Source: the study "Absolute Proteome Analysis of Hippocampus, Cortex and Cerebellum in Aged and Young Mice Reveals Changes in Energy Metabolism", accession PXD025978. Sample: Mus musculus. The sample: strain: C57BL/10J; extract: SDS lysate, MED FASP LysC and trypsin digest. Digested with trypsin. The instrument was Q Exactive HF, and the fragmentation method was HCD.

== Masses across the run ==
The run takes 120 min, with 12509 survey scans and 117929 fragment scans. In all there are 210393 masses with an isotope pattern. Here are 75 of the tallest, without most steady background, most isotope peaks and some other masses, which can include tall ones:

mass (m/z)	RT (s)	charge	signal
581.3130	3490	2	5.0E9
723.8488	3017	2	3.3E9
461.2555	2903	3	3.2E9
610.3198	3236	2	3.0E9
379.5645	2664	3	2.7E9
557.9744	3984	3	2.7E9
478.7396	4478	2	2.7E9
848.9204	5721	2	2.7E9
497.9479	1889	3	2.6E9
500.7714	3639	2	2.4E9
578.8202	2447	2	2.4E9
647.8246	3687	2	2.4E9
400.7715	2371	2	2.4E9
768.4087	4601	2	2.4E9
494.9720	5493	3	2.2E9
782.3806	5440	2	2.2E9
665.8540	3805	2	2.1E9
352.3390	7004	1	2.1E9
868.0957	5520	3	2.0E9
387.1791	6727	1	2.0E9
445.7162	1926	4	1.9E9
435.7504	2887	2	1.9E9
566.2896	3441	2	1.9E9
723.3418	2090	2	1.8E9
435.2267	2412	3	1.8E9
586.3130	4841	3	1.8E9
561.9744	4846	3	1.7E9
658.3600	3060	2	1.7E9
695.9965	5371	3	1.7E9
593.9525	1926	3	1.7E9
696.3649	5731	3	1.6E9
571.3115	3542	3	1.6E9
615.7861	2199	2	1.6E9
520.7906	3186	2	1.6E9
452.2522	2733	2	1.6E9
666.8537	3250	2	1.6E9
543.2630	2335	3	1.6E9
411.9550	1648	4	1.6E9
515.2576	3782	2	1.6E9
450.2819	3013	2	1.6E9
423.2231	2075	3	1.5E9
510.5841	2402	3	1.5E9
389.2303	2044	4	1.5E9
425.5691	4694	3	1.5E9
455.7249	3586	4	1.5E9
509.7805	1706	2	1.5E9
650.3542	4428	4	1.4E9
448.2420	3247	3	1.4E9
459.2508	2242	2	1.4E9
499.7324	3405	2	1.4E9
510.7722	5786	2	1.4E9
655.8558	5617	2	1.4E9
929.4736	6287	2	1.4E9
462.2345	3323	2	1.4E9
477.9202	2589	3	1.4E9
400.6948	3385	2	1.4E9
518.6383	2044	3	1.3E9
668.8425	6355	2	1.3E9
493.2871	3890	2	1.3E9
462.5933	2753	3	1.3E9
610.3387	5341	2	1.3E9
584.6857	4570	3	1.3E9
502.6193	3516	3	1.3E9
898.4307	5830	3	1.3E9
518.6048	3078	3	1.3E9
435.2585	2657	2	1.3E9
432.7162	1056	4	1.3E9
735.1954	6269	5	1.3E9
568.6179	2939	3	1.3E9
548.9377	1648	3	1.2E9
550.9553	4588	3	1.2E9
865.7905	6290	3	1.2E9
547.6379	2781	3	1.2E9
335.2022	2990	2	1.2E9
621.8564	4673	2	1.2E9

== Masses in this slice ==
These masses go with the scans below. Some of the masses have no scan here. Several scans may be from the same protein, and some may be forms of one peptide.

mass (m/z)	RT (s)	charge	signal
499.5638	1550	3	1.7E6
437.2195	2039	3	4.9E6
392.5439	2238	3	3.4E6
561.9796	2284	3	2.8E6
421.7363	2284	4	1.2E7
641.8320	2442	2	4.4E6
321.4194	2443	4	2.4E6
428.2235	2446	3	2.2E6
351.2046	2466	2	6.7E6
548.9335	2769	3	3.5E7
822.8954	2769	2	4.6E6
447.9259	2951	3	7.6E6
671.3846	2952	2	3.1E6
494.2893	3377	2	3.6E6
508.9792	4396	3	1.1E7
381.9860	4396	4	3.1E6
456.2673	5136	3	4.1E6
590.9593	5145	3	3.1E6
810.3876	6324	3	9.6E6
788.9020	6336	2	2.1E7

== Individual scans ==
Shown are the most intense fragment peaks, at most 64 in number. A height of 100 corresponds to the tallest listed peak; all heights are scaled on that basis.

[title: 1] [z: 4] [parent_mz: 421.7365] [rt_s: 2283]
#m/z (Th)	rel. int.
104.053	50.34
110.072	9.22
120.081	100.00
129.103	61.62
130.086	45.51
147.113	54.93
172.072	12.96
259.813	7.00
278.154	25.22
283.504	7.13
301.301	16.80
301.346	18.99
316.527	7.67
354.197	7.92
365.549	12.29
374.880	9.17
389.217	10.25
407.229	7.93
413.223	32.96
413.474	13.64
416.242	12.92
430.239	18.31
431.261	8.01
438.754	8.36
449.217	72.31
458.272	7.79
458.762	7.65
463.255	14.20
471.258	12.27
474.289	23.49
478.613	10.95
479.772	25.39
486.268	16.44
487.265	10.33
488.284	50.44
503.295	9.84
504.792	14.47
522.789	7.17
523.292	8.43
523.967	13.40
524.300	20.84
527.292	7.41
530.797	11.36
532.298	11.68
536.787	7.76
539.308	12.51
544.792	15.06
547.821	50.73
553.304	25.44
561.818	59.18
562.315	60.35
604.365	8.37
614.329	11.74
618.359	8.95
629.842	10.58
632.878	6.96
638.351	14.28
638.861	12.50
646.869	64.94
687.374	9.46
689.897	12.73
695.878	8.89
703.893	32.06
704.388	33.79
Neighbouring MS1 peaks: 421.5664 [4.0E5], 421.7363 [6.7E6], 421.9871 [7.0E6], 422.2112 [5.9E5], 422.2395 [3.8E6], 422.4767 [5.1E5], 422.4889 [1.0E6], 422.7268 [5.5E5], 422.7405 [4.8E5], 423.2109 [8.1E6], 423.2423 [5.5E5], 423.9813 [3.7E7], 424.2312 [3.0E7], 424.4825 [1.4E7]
Interpreted peaks: 104.05 is imm(M) | 110.07 is imm(H) | 120.08 is imm(F) | 129.10 is y1-H2O | 130.09 is y1-NH3 | 147.11 is y1 | 172.07 is int GN | 259.81 is b6+++ | 278.15 is y2 | 374.88 is b9+++ | 389.22 is b6++ | 430.24 is b7-NH3++ | 438.75 is b7++ | 449.22 is y4 | 479.77 is b8-NH3++ | 488.28 is b8++ | 523.97 is y13+++ | 524.30 is y13+++ isotope | 553.30 is b9-NH3++ | 561.82 is b9++ | 562.32 is b9++ isotope | 618.36 is b10++ | 638.35 is b11-NH3++ | 638.86 is y11++ | 646.87 is b11++ | 703.89 is b12++
Suggested sequence: NHRVNRVVFLGNMK
Est. probability: 99%

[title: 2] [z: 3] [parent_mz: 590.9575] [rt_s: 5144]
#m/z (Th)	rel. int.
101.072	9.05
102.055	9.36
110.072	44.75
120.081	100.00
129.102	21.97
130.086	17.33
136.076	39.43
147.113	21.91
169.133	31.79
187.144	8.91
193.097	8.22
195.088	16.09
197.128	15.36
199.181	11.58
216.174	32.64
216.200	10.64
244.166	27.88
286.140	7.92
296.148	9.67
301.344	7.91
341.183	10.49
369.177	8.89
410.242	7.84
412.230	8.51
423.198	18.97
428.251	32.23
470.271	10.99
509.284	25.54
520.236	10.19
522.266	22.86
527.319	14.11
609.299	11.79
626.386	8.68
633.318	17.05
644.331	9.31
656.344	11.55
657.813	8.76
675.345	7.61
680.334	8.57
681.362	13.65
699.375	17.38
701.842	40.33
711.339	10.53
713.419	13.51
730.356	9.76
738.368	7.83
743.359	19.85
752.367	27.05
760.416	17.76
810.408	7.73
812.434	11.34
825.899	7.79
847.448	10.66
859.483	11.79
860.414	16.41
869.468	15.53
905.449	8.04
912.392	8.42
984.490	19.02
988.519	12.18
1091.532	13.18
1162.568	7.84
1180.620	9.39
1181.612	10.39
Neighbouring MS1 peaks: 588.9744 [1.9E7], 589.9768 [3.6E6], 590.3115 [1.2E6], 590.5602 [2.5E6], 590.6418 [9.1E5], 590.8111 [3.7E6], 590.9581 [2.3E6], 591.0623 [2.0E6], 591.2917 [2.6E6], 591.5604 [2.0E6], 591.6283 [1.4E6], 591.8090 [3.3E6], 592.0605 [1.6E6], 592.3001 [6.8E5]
Interpreted peaks: 102.06 is imm(E) | 110.07 is imm(H) | 120.08 is imm(F) | 129.10 is y1-H2O | 130.09 is y1-NH3 | 136.08 is imm(Y) | 147.11 is y1 | 195.09 is b2 | 286.14 is int GLD | 296.15 is b6-H2O++ | 423.20 is b4 | 522.27 is b5 | 609.30 is b6 | 657.81 is b12++ | 680.33 is b7 | 760.42 is y5 | 859.48 is y6 | 912.39 is b9 | 988.52 is y7 | 1091.53 is y8 | 1162.57 is y9
Suggested sequence: HGLDVSACEVFRFYK
Est. probability: 99%
Another precursor seems to contribute: GPVREGDVLTLLESER/3 at m/z 590.65, with 520.24 is y4 | 633.32 is y5 | 711.34 is b7 | 810.41 is b8 | 847.45 is y7

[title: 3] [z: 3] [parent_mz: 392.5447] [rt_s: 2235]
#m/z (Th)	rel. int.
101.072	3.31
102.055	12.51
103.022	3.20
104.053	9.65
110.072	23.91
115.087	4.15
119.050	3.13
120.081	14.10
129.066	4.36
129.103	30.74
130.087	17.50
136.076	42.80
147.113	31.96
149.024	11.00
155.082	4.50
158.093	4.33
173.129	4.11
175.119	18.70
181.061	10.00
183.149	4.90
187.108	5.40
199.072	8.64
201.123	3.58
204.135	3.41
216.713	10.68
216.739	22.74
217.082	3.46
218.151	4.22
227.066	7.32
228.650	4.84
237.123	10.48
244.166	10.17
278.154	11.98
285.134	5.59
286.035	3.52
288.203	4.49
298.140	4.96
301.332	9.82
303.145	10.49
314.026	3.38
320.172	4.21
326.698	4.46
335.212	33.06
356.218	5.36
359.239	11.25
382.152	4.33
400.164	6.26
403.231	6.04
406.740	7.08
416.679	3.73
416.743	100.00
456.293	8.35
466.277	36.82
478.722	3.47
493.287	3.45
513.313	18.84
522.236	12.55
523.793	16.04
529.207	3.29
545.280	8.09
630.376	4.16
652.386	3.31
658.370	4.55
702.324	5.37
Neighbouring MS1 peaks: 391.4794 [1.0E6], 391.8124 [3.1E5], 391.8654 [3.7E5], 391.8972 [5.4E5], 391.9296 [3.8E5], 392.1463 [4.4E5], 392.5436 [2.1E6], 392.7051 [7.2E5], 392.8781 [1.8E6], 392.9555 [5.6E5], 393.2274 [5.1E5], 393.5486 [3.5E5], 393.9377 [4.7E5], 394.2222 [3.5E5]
Interpreted peaks: 102.06 is a1 | 136.08 is imm(Y) | 155.08 is int GP | 158.09 is y1-NH3 | 175.12 is y1 | 217.08 is a2 | 227.07 is b2-H2O | 228.65 is y4++ | 288.20 is y2 | 320.17 is int YR | 326.70 is y6-NH3++ | 335.21 is y6++ | 359.24 is y3 | 416.74 is y7++ | 456.29 is y4 | 466.28 is y8++ | 513.31 is y5 | 523.79 is y9++ | 652.39 is y6-NH3 | 702.32 is b6-H2O
Suggested sequence: EDVYRGPAIR
Est. probability: 99%

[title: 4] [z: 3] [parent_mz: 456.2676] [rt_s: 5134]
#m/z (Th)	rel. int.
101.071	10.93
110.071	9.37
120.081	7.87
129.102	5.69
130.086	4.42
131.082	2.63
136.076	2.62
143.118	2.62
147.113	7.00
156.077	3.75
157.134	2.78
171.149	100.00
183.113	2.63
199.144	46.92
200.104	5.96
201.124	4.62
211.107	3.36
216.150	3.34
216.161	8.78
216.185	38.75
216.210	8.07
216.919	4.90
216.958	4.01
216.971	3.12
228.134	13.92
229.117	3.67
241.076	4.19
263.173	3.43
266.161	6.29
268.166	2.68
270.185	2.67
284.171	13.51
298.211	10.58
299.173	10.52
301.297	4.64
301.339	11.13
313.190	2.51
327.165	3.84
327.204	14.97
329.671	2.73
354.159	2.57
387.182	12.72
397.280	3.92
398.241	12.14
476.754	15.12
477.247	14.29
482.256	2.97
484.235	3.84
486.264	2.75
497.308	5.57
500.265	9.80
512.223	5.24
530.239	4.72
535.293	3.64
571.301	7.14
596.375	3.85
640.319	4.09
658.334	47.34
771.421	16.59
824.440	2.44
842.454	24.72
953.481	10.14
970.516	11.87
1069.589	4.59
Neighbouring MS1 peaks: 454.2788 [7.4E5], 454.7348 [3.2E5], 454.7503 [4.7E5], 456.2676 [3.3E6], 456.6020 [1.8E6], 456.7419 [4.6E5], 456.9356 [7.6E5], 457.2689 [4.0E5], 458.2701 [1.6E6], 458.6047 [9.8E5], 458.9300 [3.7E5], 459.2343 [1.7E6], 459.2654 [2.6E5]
Interpreted peaks: 101.07 is imm(Q) | 110.07 is imm(H) | 129.10 is y1-H2O | 130.09 is y1-NH3 | 147.11 is y1 | 171.15 is a2 | 183.11 is int IS-H2O | 199.14 is b2 | 200.10 is int QA | 201.12 is int IS | 228.13 is int VQ | 241.08 is int CH | 266.16 is y2-H2O | 284.17 is y2 | 298.21 is b3 | 299.17 is int VQA | 327.20 is int VVQ | 329.67 is y6++ | 354.16 is int LCH | 387.18 is y3 | 397.28 is b4 | 398.24 is int VVQA | 476.75 is y9-H2O++ | 477.25 is y9-NH3++ | 482.26 is y4-H2O | 500.27 is y4 | 535.29 is y10++ | 571.30 is y5 | 596.38 is b6 | 640.32 is y6-H2O | 658.33 is y6 | 771.42 is y7 | 824.44 is y8-H2O | 842.45 is y8 | 953.48 is y9-NH3 | 970.52 is y9 | 1069.59 is y10
Suggested sequence: VVVVQAISALCHK
Est. probability: 99%

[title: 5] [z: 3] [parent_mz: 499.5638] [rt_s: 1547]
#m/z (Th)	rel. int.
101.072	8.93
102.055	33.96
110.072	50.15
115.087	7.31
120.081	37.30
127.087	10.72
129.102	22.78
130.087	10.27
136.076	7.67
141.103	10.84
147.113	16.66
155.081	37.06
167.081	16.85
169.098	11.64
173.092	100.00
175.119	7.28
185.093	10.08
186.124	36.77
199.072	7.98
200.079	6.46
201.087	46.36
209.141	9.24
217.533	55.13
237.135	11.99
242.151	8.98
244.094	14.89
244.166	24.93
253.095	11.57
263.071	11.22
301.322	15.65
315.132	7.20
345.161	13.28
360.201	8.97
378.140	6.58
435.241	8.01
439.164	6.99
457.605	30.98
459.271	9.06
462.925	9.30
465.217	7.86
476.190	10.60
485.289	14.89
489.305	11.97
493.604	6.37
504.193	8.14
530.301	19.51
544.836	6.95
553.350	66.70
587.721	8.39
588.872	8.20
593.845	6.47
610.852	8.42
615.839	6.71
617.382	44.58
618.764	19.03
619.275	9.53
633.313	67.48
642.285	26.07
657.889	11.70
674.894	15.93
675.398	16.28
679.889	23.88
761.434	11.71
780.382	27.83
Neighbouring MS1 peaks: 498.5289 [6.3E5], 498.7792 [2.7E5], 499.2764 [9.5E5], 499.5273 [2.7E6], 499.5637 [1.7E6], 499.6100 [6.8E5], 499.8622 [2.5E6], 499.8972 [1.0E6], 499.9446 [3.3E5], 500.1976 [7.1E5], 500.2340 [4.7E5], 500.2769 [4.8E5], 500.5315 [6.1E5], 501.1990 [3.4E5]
Interpreted peaks: 110.07 is imm(H) | 120.08 is imm(F) | 175.12 is y1 | 186.12 is a2 | 360.20 is y3 | 459.27 is y4 | 504.19 is int HDNH | 530.30 is y5 | 633.31 is y6 | 642.29 is y11++ | 780.38 is y7
Suggested sequence: NVHDNHFCAVNAR
Est. probability: 99%

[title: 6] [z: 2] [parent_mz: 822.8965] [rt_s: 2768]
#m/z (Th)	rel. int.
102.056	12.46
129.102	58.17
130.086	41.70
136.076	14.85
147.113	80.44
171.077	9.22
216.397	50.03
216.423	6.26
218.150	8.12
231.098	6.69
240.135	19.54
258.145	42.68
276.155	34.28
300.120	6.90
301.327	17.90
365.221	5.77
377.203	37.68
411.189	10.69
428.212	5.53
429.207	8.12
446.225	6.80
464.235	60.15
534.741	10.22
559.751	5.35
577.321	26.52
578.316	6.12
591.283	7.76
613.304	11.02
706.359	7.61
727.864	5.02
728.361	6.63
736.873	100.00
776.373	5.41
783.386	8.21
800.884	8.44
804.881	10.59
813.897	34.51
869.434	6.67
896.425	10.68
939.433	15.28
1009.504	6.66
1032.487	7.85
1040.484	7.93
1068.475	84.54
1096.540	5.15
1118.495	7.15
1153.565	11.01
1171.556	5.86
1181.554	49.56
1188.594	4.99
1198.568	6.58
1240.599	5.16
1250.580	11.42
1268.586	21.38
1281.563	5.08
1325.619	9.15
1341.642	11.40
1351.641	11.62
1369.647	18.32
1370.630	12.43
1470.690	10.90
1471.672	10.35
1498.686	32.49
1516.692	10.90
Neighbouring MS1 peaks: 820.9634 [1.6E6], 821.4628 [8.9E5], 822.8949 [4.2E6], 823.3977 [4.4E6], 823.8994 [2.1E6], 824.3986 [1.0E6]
Interpreted peaks: 102.06 is imm(E) | 129.10 is y1-H2O | 130.09 is y1-NH3 | 136.08 is imm(Y) | 147.11 is y1 | 231.10 is int TE | 258.15 is y2-H2O | 276.16 is y2 | 377.20 is y3 | 446.23 is y4-H2O | 464.24 is y4 | 534.74 is b9++ | 577.32 is y5 | 591.28 is b10++ | 613.30 is b6 | 706.36 is y6 | 727.86 is y12-H2O++ | 728.36 is y12-NH3++ | 736.87 is y12++ | 776.37 is b7 | 813.90 is p-H2O++ | 869.43 is y7 | 939.43 is b8 | 1032.49 is y8 | 1040.48 is a9 | 1068.48 is b9 | 1153.57 is a10 | 1171.56 is y9-NH3 | 1181.55 is b10 | 1188.59 is y9 | 1240.60 is a11 | 1250.58 is b11-H2O | 1268.59 is b11 | 1341.64 is a12 | 1351.64 is b12-H2O | 1369.65 is b12 | 1470.69 is a13 | 1498.69 is b13
Suggested sequence: GDGNIRYYEISTEK
Est. probability: 99%

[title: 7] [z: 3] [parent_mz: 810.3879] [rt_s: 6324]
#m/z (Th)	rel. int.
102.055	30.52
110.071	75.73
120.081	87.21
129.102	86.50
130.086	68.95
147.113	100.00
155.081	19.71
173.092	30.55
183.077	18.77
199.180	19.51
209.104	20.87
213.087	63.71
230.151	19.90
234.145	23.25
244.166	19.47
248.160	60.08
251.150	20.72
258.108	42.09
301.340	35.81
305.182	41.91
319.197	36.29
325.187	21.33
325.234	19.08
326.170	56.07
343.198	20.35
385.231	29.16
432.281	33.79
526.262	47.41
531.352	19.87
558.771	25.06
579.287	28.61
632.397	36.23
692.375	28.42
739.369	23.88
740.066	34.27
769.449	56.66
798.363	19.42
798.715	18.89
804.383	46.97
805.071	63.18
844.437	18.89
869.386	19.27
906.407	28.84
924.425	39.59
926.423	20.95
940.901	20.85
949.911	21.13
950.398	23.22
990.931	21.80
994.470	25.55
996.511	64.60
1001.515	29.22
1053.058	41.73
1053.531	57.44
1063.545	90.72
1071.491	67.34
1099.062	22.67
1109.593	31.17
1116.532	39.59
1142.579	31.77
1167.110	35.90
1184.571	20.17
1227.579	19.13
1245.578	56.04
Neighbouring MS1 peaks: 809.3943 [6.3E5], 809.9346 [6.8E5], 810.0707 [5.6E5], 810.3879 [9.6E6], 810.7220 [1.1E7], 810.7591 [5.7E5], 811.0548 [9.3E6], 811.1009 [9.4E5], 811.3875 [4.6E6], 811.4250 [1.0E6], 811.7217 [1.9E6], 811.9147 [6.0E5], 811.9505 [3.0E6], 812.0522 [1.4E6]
Interpreted peaks: 102.06 is a1 | 110.07 is imm(H) | 120.08 is imm(F) | 129.10 is y1-H2O | 130.09 is y1-NH3 | 147.11 is y1 | 173.09 is a2 | 183.08 is b2-H2O | 209.10 is int AH | 230.15 is y2-H2O | 248.16 is y2 | 251.15 is int HL | 258.11 is b3 | 319.20 is y3 | 385.23 is y7++ | 432.28 is y4 | 531.35 is y5 | 558.77 is y10++ | 579.29 is b6 | 632.40 is y6 | 692.38 is b7 | 769.45 is y7 | 804.38 is p-H2O+++ | 869.39 is y15++ | 906.41 is b9-H2O | 924.43 is b9 | 940.90 is b17-H2O++ | 949.91 is b17++ | 994.47 is y17++ | 1001.52 is y9 | 1071.49 is b10 | 1116.53 is y10 | 1184.57 is b11 | 1245.58 is y11
Suggested sequence: EAGLAHLCEFIEDCEHTVLATK
Est. probability: 99%

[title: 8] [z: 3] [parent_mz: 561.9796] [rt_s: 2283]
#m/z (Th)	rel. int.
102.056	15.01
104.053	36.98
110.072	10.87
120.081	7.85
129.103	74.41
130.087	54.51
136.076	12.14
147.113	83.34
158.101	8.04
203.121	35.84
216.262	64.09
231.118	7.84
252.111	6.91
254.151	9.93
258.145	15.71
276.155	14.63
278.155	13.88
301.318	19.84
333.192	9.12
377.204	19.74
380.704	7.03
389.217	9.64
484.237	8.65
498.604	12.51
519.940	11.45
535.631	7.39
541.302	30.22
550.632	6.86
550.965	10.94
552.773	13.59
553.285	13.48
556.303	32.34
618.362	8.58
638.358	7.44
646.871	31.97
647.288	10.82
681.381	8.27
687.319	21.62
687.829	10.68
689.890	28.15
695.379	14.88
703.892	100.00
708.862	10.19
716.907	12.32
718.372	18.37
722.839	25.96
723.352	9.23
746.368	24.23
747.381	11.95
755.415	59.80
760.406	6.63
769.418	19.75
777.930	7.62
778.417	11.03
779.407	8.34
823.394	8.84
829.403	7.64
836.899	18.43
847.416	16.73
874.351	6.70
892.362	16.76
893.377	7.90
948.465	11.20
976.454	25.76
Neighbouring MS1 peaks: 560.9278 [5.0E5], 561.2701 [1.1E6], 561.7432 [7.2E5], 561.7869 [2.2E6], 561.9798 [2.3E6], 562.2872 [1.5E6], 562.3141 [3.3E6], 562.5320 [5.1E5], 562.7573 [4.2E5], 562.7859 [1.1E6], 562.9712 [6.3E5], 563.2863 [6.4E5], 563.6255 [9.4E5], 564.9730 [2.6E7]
The same neutral mass as scan 1, at another charge and at about the same time. Recurring here: scan 1's b6++, b10++, b11++, b12++, y1 and y2.
Interpreted peaks: 104.05 is imm(M) | 110.07 is imm(H) | 120.08 is imm(F) | 129.10 is y1-H2O | 130.09 is y1-NH3 | 147.11 is y1 | 252.11 is b2 | 278.16 is y2 | 380.70 is b6-NH3++ | 389.22 is b6++ | 556.30 is p-NH3+++ | 618.36 is b10++ | 638.36 is b11-NH3++ | 646.87 is b11++ | 695.38 is b12-NH3++ | 703.89 is b12++ | 716.91 is y12++ | 760.41 is b6-NH3 | 769.42 is b13++
Suggested sequence: NHRVNRVVFLGNMK
Est. probability: 90%

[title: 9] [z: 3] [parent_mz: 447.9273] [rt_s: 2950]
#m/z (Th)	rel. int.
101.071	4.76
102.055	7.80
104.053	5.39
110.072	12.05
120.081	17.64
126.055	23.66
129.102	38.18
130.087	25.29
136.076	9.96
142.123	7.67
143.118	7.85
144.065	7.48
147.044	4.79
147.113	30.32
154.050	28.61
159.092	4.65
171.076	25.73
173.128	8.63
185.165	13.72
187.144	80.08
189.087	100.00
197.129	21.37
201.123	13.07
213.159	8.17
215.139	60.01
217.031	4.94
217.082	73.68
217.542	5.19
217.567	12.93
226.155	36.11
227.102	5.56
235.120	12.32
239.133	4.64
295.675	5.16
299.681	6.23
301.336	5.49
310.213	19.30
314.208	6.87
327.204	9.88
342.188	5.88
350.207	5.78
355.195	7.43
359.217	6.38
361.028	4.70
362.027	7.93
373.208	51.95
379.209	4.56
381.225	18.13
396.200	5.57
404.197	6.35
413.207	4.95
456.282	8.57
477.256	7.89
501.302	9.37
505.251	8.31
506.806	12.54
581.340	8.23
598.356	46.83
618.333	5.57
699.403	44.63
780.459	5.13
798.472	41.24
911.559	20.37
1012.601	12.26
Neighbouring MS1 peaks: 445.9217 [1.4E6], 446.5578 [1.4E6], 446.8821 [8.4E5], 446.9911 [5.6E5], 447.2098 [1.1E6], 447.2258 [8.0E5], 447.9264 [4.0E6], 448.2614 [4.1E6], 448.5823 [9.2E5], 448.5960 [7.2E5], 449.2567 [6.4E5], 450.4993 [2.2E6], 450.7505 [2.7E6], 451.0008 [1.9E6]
Interpreted peaks: 102.06 is imm(E) | 129.10 is y1-H2O | 130.09 is y1-NH3 | 147.11 is y1 | 173.13 is int VT-CO | 185.17 is int LV-CO | 187.14 is int IT-CO | 189.09 is a2 | 197.13 is int IT-H2O | 201.12 is int VT | 213.16 is int LV | 215.14 is int IT | 217.08 is b2 | 226.16 is int PK | 227.10 is int PE | 299.68 is y5++ | 314.21 is int TLV | 327.20 is int TPK | 350.21 is y6++ | 355.20 is y3-H2O | 373.21 is y3 | 413.21 is b4-H2O | 456.28 is y8++ | 501.30 is y4 | 506.81 is y9++ | 598.36 is y5 | 699.40 is y6 | 780.46 is y7-H2O | 798.47 is y7 | 911.56 is y8 | 1012.60 is y9
Suggested sequence: SEITLVTPKPEK
Est. probability: 99%

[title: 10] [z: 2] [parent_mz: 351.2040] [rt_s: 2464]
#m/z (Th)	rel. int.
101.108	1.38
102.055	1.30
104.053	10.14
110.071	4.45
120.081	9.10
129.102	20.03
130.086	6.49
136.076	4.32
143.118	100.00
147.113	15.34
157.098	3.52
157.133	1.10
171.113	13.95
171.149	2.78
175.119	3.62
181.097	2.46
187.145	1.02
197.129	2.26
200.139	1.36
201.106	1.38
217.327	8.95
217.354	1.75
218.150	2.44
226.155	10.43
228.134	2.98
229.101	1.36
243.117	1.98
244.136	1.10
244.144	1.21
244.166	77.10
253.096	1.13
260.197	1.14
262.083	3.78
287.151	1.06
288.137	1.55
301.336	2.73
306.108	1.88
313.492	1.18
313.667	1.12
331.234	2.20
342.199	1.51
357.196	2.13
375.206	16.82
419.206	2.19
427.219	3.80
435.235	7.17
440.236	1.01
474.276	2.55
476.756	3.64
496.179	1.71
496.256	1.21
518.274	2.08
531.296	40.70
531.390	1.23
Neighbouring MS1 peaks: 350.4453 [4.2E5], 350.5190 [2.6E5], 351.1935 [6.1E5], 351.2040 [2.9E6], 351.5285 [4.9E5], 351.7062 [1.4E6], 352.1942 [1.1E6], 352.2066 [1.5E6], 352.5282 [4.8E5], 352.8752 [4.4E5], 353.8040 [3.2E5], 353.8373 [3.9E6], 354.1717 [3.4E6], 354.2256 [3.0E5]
Interpreted peaks: 101.11 is imm(K) | 104.05 is imm(M) | 129.10 is y1-H2O | 130.09 is y1-NH3 | 143.12 is a2 | 147.11 is y1 | 157.10 is int GV | 171.11 is b2 | 200.14 is a3 | 201.11 is int MP-CO | 226.16 is y2-H2O | 228.13 is b3 | 229.10 is int MP | 244.17 is y2 | 288.14 is int GVM | 342.20 is p-H2O++ | 357.20 is y3-H2O | 375.21 is y3 | 440.24 is b5-H2O | 474.28 is y4 | 531.30 is y5
Suggested sequence: GLGVMPK
Est. probability: 98%

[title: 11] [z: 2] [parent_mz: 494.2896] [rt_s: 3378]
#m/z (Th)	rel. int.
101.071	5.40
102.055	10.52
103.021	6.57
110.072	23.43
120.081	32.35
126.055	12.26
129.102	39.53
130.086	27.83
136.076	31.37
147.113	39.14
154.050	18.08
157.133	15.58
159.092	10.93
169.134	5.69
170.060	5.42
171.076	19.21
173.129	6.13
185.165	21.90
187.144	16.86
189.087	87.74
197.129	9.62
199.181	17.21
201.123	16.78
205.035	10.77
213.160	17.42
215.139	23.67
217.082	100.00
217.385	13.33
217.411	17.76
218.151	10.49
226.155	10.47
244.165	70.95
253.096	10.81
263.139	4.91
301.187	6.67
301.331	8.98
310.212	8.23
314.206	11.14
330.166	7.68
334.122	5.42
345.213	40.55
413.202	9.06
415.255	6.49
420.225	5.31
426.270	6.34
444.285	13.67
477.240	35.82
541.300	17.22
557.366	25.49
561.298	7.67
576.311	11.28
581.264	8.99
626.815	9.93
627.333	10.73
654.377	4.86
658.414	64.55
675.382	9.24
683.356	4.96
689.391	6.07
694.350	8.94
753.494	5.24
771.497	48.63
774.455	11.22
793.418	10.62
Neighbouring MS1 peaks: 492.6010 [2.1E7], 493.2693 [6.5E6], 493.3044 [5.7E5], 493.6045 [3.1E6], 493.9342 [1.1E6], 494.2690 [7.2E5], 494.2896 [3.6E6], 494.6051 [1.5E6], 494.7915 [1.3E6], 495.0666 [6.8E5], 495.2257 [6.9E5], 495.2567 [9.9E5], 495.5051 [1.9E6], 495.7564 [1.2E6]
Relative to scan 9, this peptide measures about 354.20 Da lighter. Recurring here: scan 9's b2 and y1. Shifted by that mass: that scan's y5 to 244.17 (y2 here), y6 to 345.21 (y3 here), y7 to 444.29 (y4 here), y8 to 557.37 (y5 here), y9 to 658.41 (y6 here).
Interpreted peaks: 102.06 is imm(E) | 129.10 is y1-H2O | 130.09 is y1-NH3 | 147.11 is y1 | 173.13 is int VT-CO | 185.17 is int LV-CO | 187.14 is int IT-CO | 189.09 is a2 | 197.13 is int IT-H2O | 201.12 is int VT | 213.16 is int LV | 215.14 is int IT | 217.08 is b2 | 226.16 is y2-H2O | 244.17 is y2 | 314.21 is int TLV | 330.17 is b3 | 345.21 is y3 | 413.20 is b4-H2O | 415.26 is int TLVT | 426.27 is y4-H2O | 444.29 is y4 | 557.37 is y5 | 658.41 is y6 | 753.49 is y7-H2O | 771.50 is y7
Suggested sequence: SEITLVTPK
Est. probability: 99%

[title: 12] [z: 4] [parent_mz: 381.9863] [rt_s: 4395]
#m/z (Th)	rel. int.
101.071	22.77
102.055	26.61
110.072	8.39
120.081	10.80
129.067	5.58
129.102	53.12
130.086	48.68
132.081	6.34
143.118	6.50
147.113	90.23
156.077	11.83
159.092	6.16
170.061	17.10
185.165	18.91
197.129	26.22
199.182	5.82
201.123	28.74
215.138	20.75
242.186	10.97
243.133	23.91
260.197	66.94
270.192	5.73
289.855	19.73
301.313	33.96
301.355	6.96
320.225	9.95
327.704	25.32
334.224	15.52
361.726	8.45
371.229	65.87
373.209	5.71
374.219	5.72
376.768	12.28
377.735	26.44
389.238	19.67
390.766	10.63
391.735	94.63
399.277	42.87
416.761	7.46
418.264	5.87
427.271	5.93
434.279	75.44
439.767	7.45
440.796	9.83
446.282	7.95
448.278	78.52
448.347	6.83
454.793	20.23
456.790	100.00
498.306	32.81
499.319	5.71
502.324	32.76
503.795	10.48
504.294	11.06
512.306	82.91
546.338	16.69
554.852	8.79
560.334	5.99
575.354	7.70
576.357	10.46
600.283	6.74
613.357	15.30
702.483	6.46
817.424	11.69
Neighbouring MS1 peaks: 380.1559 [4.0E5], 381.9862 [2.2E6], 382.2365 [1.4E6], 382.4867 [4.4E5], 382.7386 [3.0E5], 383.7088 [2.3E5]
Interpreted peaks: 101.07 is imm(Q) | 102.06 is imm(E) | 129.10 is y1-H2O | 130.09 is y1-NH3 | 147.11 is y1 | 201.12 is a2 | 215.14 is int LE-CO | 242.19 is y2-H2O | 243.13 is int LE | 260.20 is y2 | 270.19 is int IR | 327.70 is b5++ | 371.23 is y3-H2O | 389.24 is y3 | 391.74 is b6++ | 439.77 is b7-NH3++ | 448.28 is b7++ | 498.31 is b4 | 502.32 is y4 | 503.80 is b8-NH3++ | 504.29 is b8-NH3++ isotope | 512.31 is b8++ | 560.33 is b9-NH3++ | 613.36 is y5-NH3
Suggested sequence: DIRLRQLQLELK
Est. probability: 99%

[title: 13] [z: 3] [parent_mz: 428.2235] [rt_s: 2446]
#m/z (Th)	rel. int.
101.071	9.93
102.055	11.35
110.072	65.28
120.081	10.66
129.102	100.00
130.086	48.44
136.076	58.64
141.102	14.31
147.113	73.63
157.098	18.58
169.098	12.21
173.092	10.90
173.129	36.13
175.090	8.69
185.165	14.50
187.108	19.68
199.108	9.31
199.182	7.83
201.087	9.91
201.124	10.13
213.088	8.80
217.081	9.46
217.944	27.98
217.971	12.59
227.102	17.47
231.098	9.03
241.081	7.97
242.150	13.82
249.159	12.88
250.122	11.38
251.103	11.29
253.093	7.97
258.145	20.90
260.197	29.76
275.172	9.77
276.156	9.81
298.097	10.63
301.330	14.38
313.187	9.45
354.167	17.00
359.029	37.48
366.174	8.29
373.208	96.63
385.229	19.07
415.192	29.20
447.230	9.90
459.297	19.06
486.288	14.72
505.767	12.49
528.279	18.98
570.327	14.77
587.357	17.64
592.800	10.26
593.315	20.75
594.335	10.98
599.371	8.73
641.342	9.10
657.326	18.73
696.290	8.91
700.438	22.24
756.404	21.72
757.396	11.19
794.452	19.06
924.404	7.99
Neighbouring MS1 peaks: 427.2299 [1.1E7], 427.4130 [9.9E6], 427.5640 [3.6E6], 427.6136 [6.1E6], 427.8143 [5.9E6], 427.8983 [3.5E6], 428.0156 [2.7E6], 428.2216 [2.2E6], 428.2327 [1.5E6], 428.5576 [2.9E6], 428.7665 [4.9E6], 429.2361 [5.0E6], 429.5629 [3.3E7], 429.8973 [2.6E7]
Interpreted peaks: 101.07 is imm(Q) | 110.07 is imm(H) | 129.10 is y1-H2O | 130.09 is y1-NH3 | 147.11 is y1 | 175.09 is a2 | 260.20 is y2 | 696.29 is b7
Suggested sequence: VCGHQGNVLDIK
Est. probability: 90%

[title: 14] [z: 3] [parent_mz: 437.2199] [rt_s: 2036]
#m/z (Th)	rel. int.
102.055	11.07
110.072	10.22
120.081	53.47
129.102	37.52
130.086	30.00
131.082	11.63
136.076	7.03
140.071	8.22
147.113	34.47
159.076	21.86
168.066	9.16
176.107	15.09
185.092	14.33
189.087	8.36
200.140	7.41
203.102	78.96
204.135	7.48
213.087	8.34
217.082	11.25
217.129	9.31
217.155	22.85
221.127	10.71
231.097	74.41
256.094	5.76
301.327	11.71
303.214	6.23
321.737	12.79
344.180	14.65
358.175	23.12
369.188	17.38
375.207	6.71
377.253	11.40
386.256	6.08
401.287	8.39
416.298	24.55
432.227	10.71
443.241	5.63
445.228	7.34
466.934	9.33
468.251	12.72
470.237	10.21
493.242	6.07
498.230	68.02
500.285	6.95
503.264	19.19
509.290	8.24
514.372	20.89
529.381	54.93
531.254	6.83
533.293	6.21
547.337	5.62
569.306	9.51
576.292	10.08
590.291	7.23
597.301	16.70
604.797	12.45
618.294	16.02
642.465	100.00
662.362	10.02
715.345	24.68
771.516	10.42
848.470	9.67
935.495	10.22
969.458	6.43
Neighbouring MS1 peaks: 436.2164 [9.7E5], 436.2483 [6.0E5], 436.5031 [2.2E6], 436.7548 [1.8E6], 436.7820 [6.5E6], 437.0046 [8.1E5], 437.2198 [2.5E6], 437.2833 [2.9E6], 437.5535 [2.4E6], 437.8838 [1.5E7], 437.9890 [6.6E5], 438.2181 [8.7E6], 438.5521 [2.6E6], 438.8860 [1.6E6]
Interpreted peaks: 102.06 is imm(E) | 129.10 is y1-H2O | 130.09 is y1-NH3 | 131.08 is a2 | 147.11 is y1 | 159.08 is b2 | 468.25 is y8++ | 547.34 is y4 | 576.29 is y10++ | 604.80 is y11++ | 662.36 is y5 | 848.47 is y7 | 935.50 is y8
Suggested sequence: TGSESSVDRLMK
Est. probability: 90%
Another precursor seems to contribute: RPDEVPDAGPMK/3 at m/z 437.88, with 369.19 is b3 | 375.21 is y3 | 432.23 is y4 | 498.23 is b4 | 503.26 is y5 | 597.30 is b5 | 618.29 is y6 | 715.35 is y7

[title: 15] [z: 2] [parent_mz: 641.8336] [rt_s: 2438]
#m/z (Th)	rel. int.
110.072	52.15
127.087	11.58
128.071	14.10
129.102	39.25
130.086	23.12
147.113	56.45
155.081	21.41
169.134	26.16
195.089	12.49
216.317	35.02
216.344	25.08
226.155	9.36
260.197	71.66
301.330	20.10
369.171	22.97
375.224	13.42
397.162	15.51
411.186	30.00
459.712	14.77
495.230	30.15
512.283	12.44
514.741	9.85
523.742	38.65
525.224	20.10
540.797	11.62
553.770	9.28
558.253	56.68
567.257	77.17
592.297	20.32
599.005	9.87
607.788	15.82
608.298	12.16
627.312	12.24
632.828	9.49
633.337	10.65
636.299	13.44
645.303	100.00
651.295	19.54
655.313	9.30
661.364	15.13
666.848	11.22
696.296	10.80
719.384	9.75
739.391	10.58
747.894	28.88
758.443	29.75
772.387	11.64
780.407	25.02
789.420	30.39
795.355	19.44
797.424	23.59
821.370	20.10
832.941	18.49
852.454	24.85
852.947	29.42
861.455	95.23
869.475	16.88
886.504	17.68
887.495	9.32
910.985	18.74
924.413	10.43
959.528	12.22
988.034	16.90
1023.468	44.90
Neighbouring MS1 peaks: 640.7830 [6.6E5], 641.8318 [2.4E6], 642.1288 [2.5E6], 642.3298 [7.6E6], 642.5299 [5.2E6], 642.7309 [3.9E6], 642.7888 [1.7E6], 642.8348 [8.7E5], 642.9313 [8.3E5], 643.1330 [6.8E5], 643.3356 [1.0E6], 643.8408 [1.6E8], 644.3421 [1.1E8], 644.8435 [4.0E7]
Same neutral mass as scan 13, in a different charge state and at about the same time. Recurring here: scan 13's b7, y1 and y2.
Interpreted peaks: 110.07 is imm(H) | 129.10 is y1-H2O | 130.09 is y1-NH3 | 147.11 is y1 | 260.20 is y2 | 369.17 is a4 | 375.22 is y3 | 397.16 is b4 | 512.28 is y9++ | 525.22 is b5 | 540.80 is y10++ | 592.30 is y11++ | 632.83 is p-H2O++ | 696.30 is b7 | 758.44 is y7 | 795.36 is b8 | 869.48 is y8-NH3 | 886.50 is y8 | 1023.47 is b10
Suggested sequence: VCGHQGNVLDIK
Est. probability: 99%

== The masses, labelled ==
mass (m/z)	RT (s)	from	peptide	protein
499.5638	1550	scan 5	NVHDNHFCAVNAR	Coro2b
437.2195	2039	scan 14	TGSESSVDRLMK	Copg2
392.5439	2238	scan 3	EDVYRGPAIR	Copg2
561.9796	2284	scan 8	NHRVNRVVFLGNMK	Coro2b
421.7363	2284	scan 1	NHRVNRVVFLGNMK	Coro2b
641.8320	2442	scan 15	VCGHQGNVLDIK	Coro2b
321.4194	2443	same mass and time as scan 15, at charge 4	VCGHQGNVLDIK	Coro2b
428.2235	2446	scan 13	VCGHQGNVLDIK	Coro2b
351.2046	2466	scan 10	GLGVMPK	Coro2b
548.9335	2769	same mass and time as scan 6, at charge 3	GDGNIRYYEISTEK	Coro2b
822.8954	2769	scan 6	GDGNIRYYEISTEK	Coro2b
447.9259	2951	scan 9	SEITLVTPKPEK	Copg2
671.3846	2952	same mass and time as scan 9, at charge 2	SEITLVTPKPEK	Copg2
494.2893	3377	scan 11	SEITLVTPK	Copg2
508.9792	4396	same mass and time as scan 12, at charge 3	DIRLRQLQLELK	Coro2b
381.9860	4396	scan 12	DIRLRQLQLELK	Coro2b
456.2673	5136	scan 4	VVVVQAISALCHK	Copg2
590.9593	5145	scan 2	HGLDVSACEVFRFYK	Coro2b
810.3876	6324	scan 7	EAGLAHLCEFIEDCEHTVLATK	Copg2
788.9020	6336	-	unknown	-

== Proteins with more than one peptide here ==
- Scans 1, 2, 5, 6, 8, 10, 12, 13 and 15: 7 peptides of Coronin-2B (Coro2b, Q8BH44). These scans cover residues 39-51, 83-94, 222-235, 291-304, 321-342 and 460-471 of its 480 residues.
- Scans 3, 4, 7, 9, 11 and 14: 6 peptides of Coatomer subunit gamma-2 (Copg2, Q9QXK3). These scans cover residues 117-126, 351-362, 377-389, 433-454 and 591-602 of its 871 residues.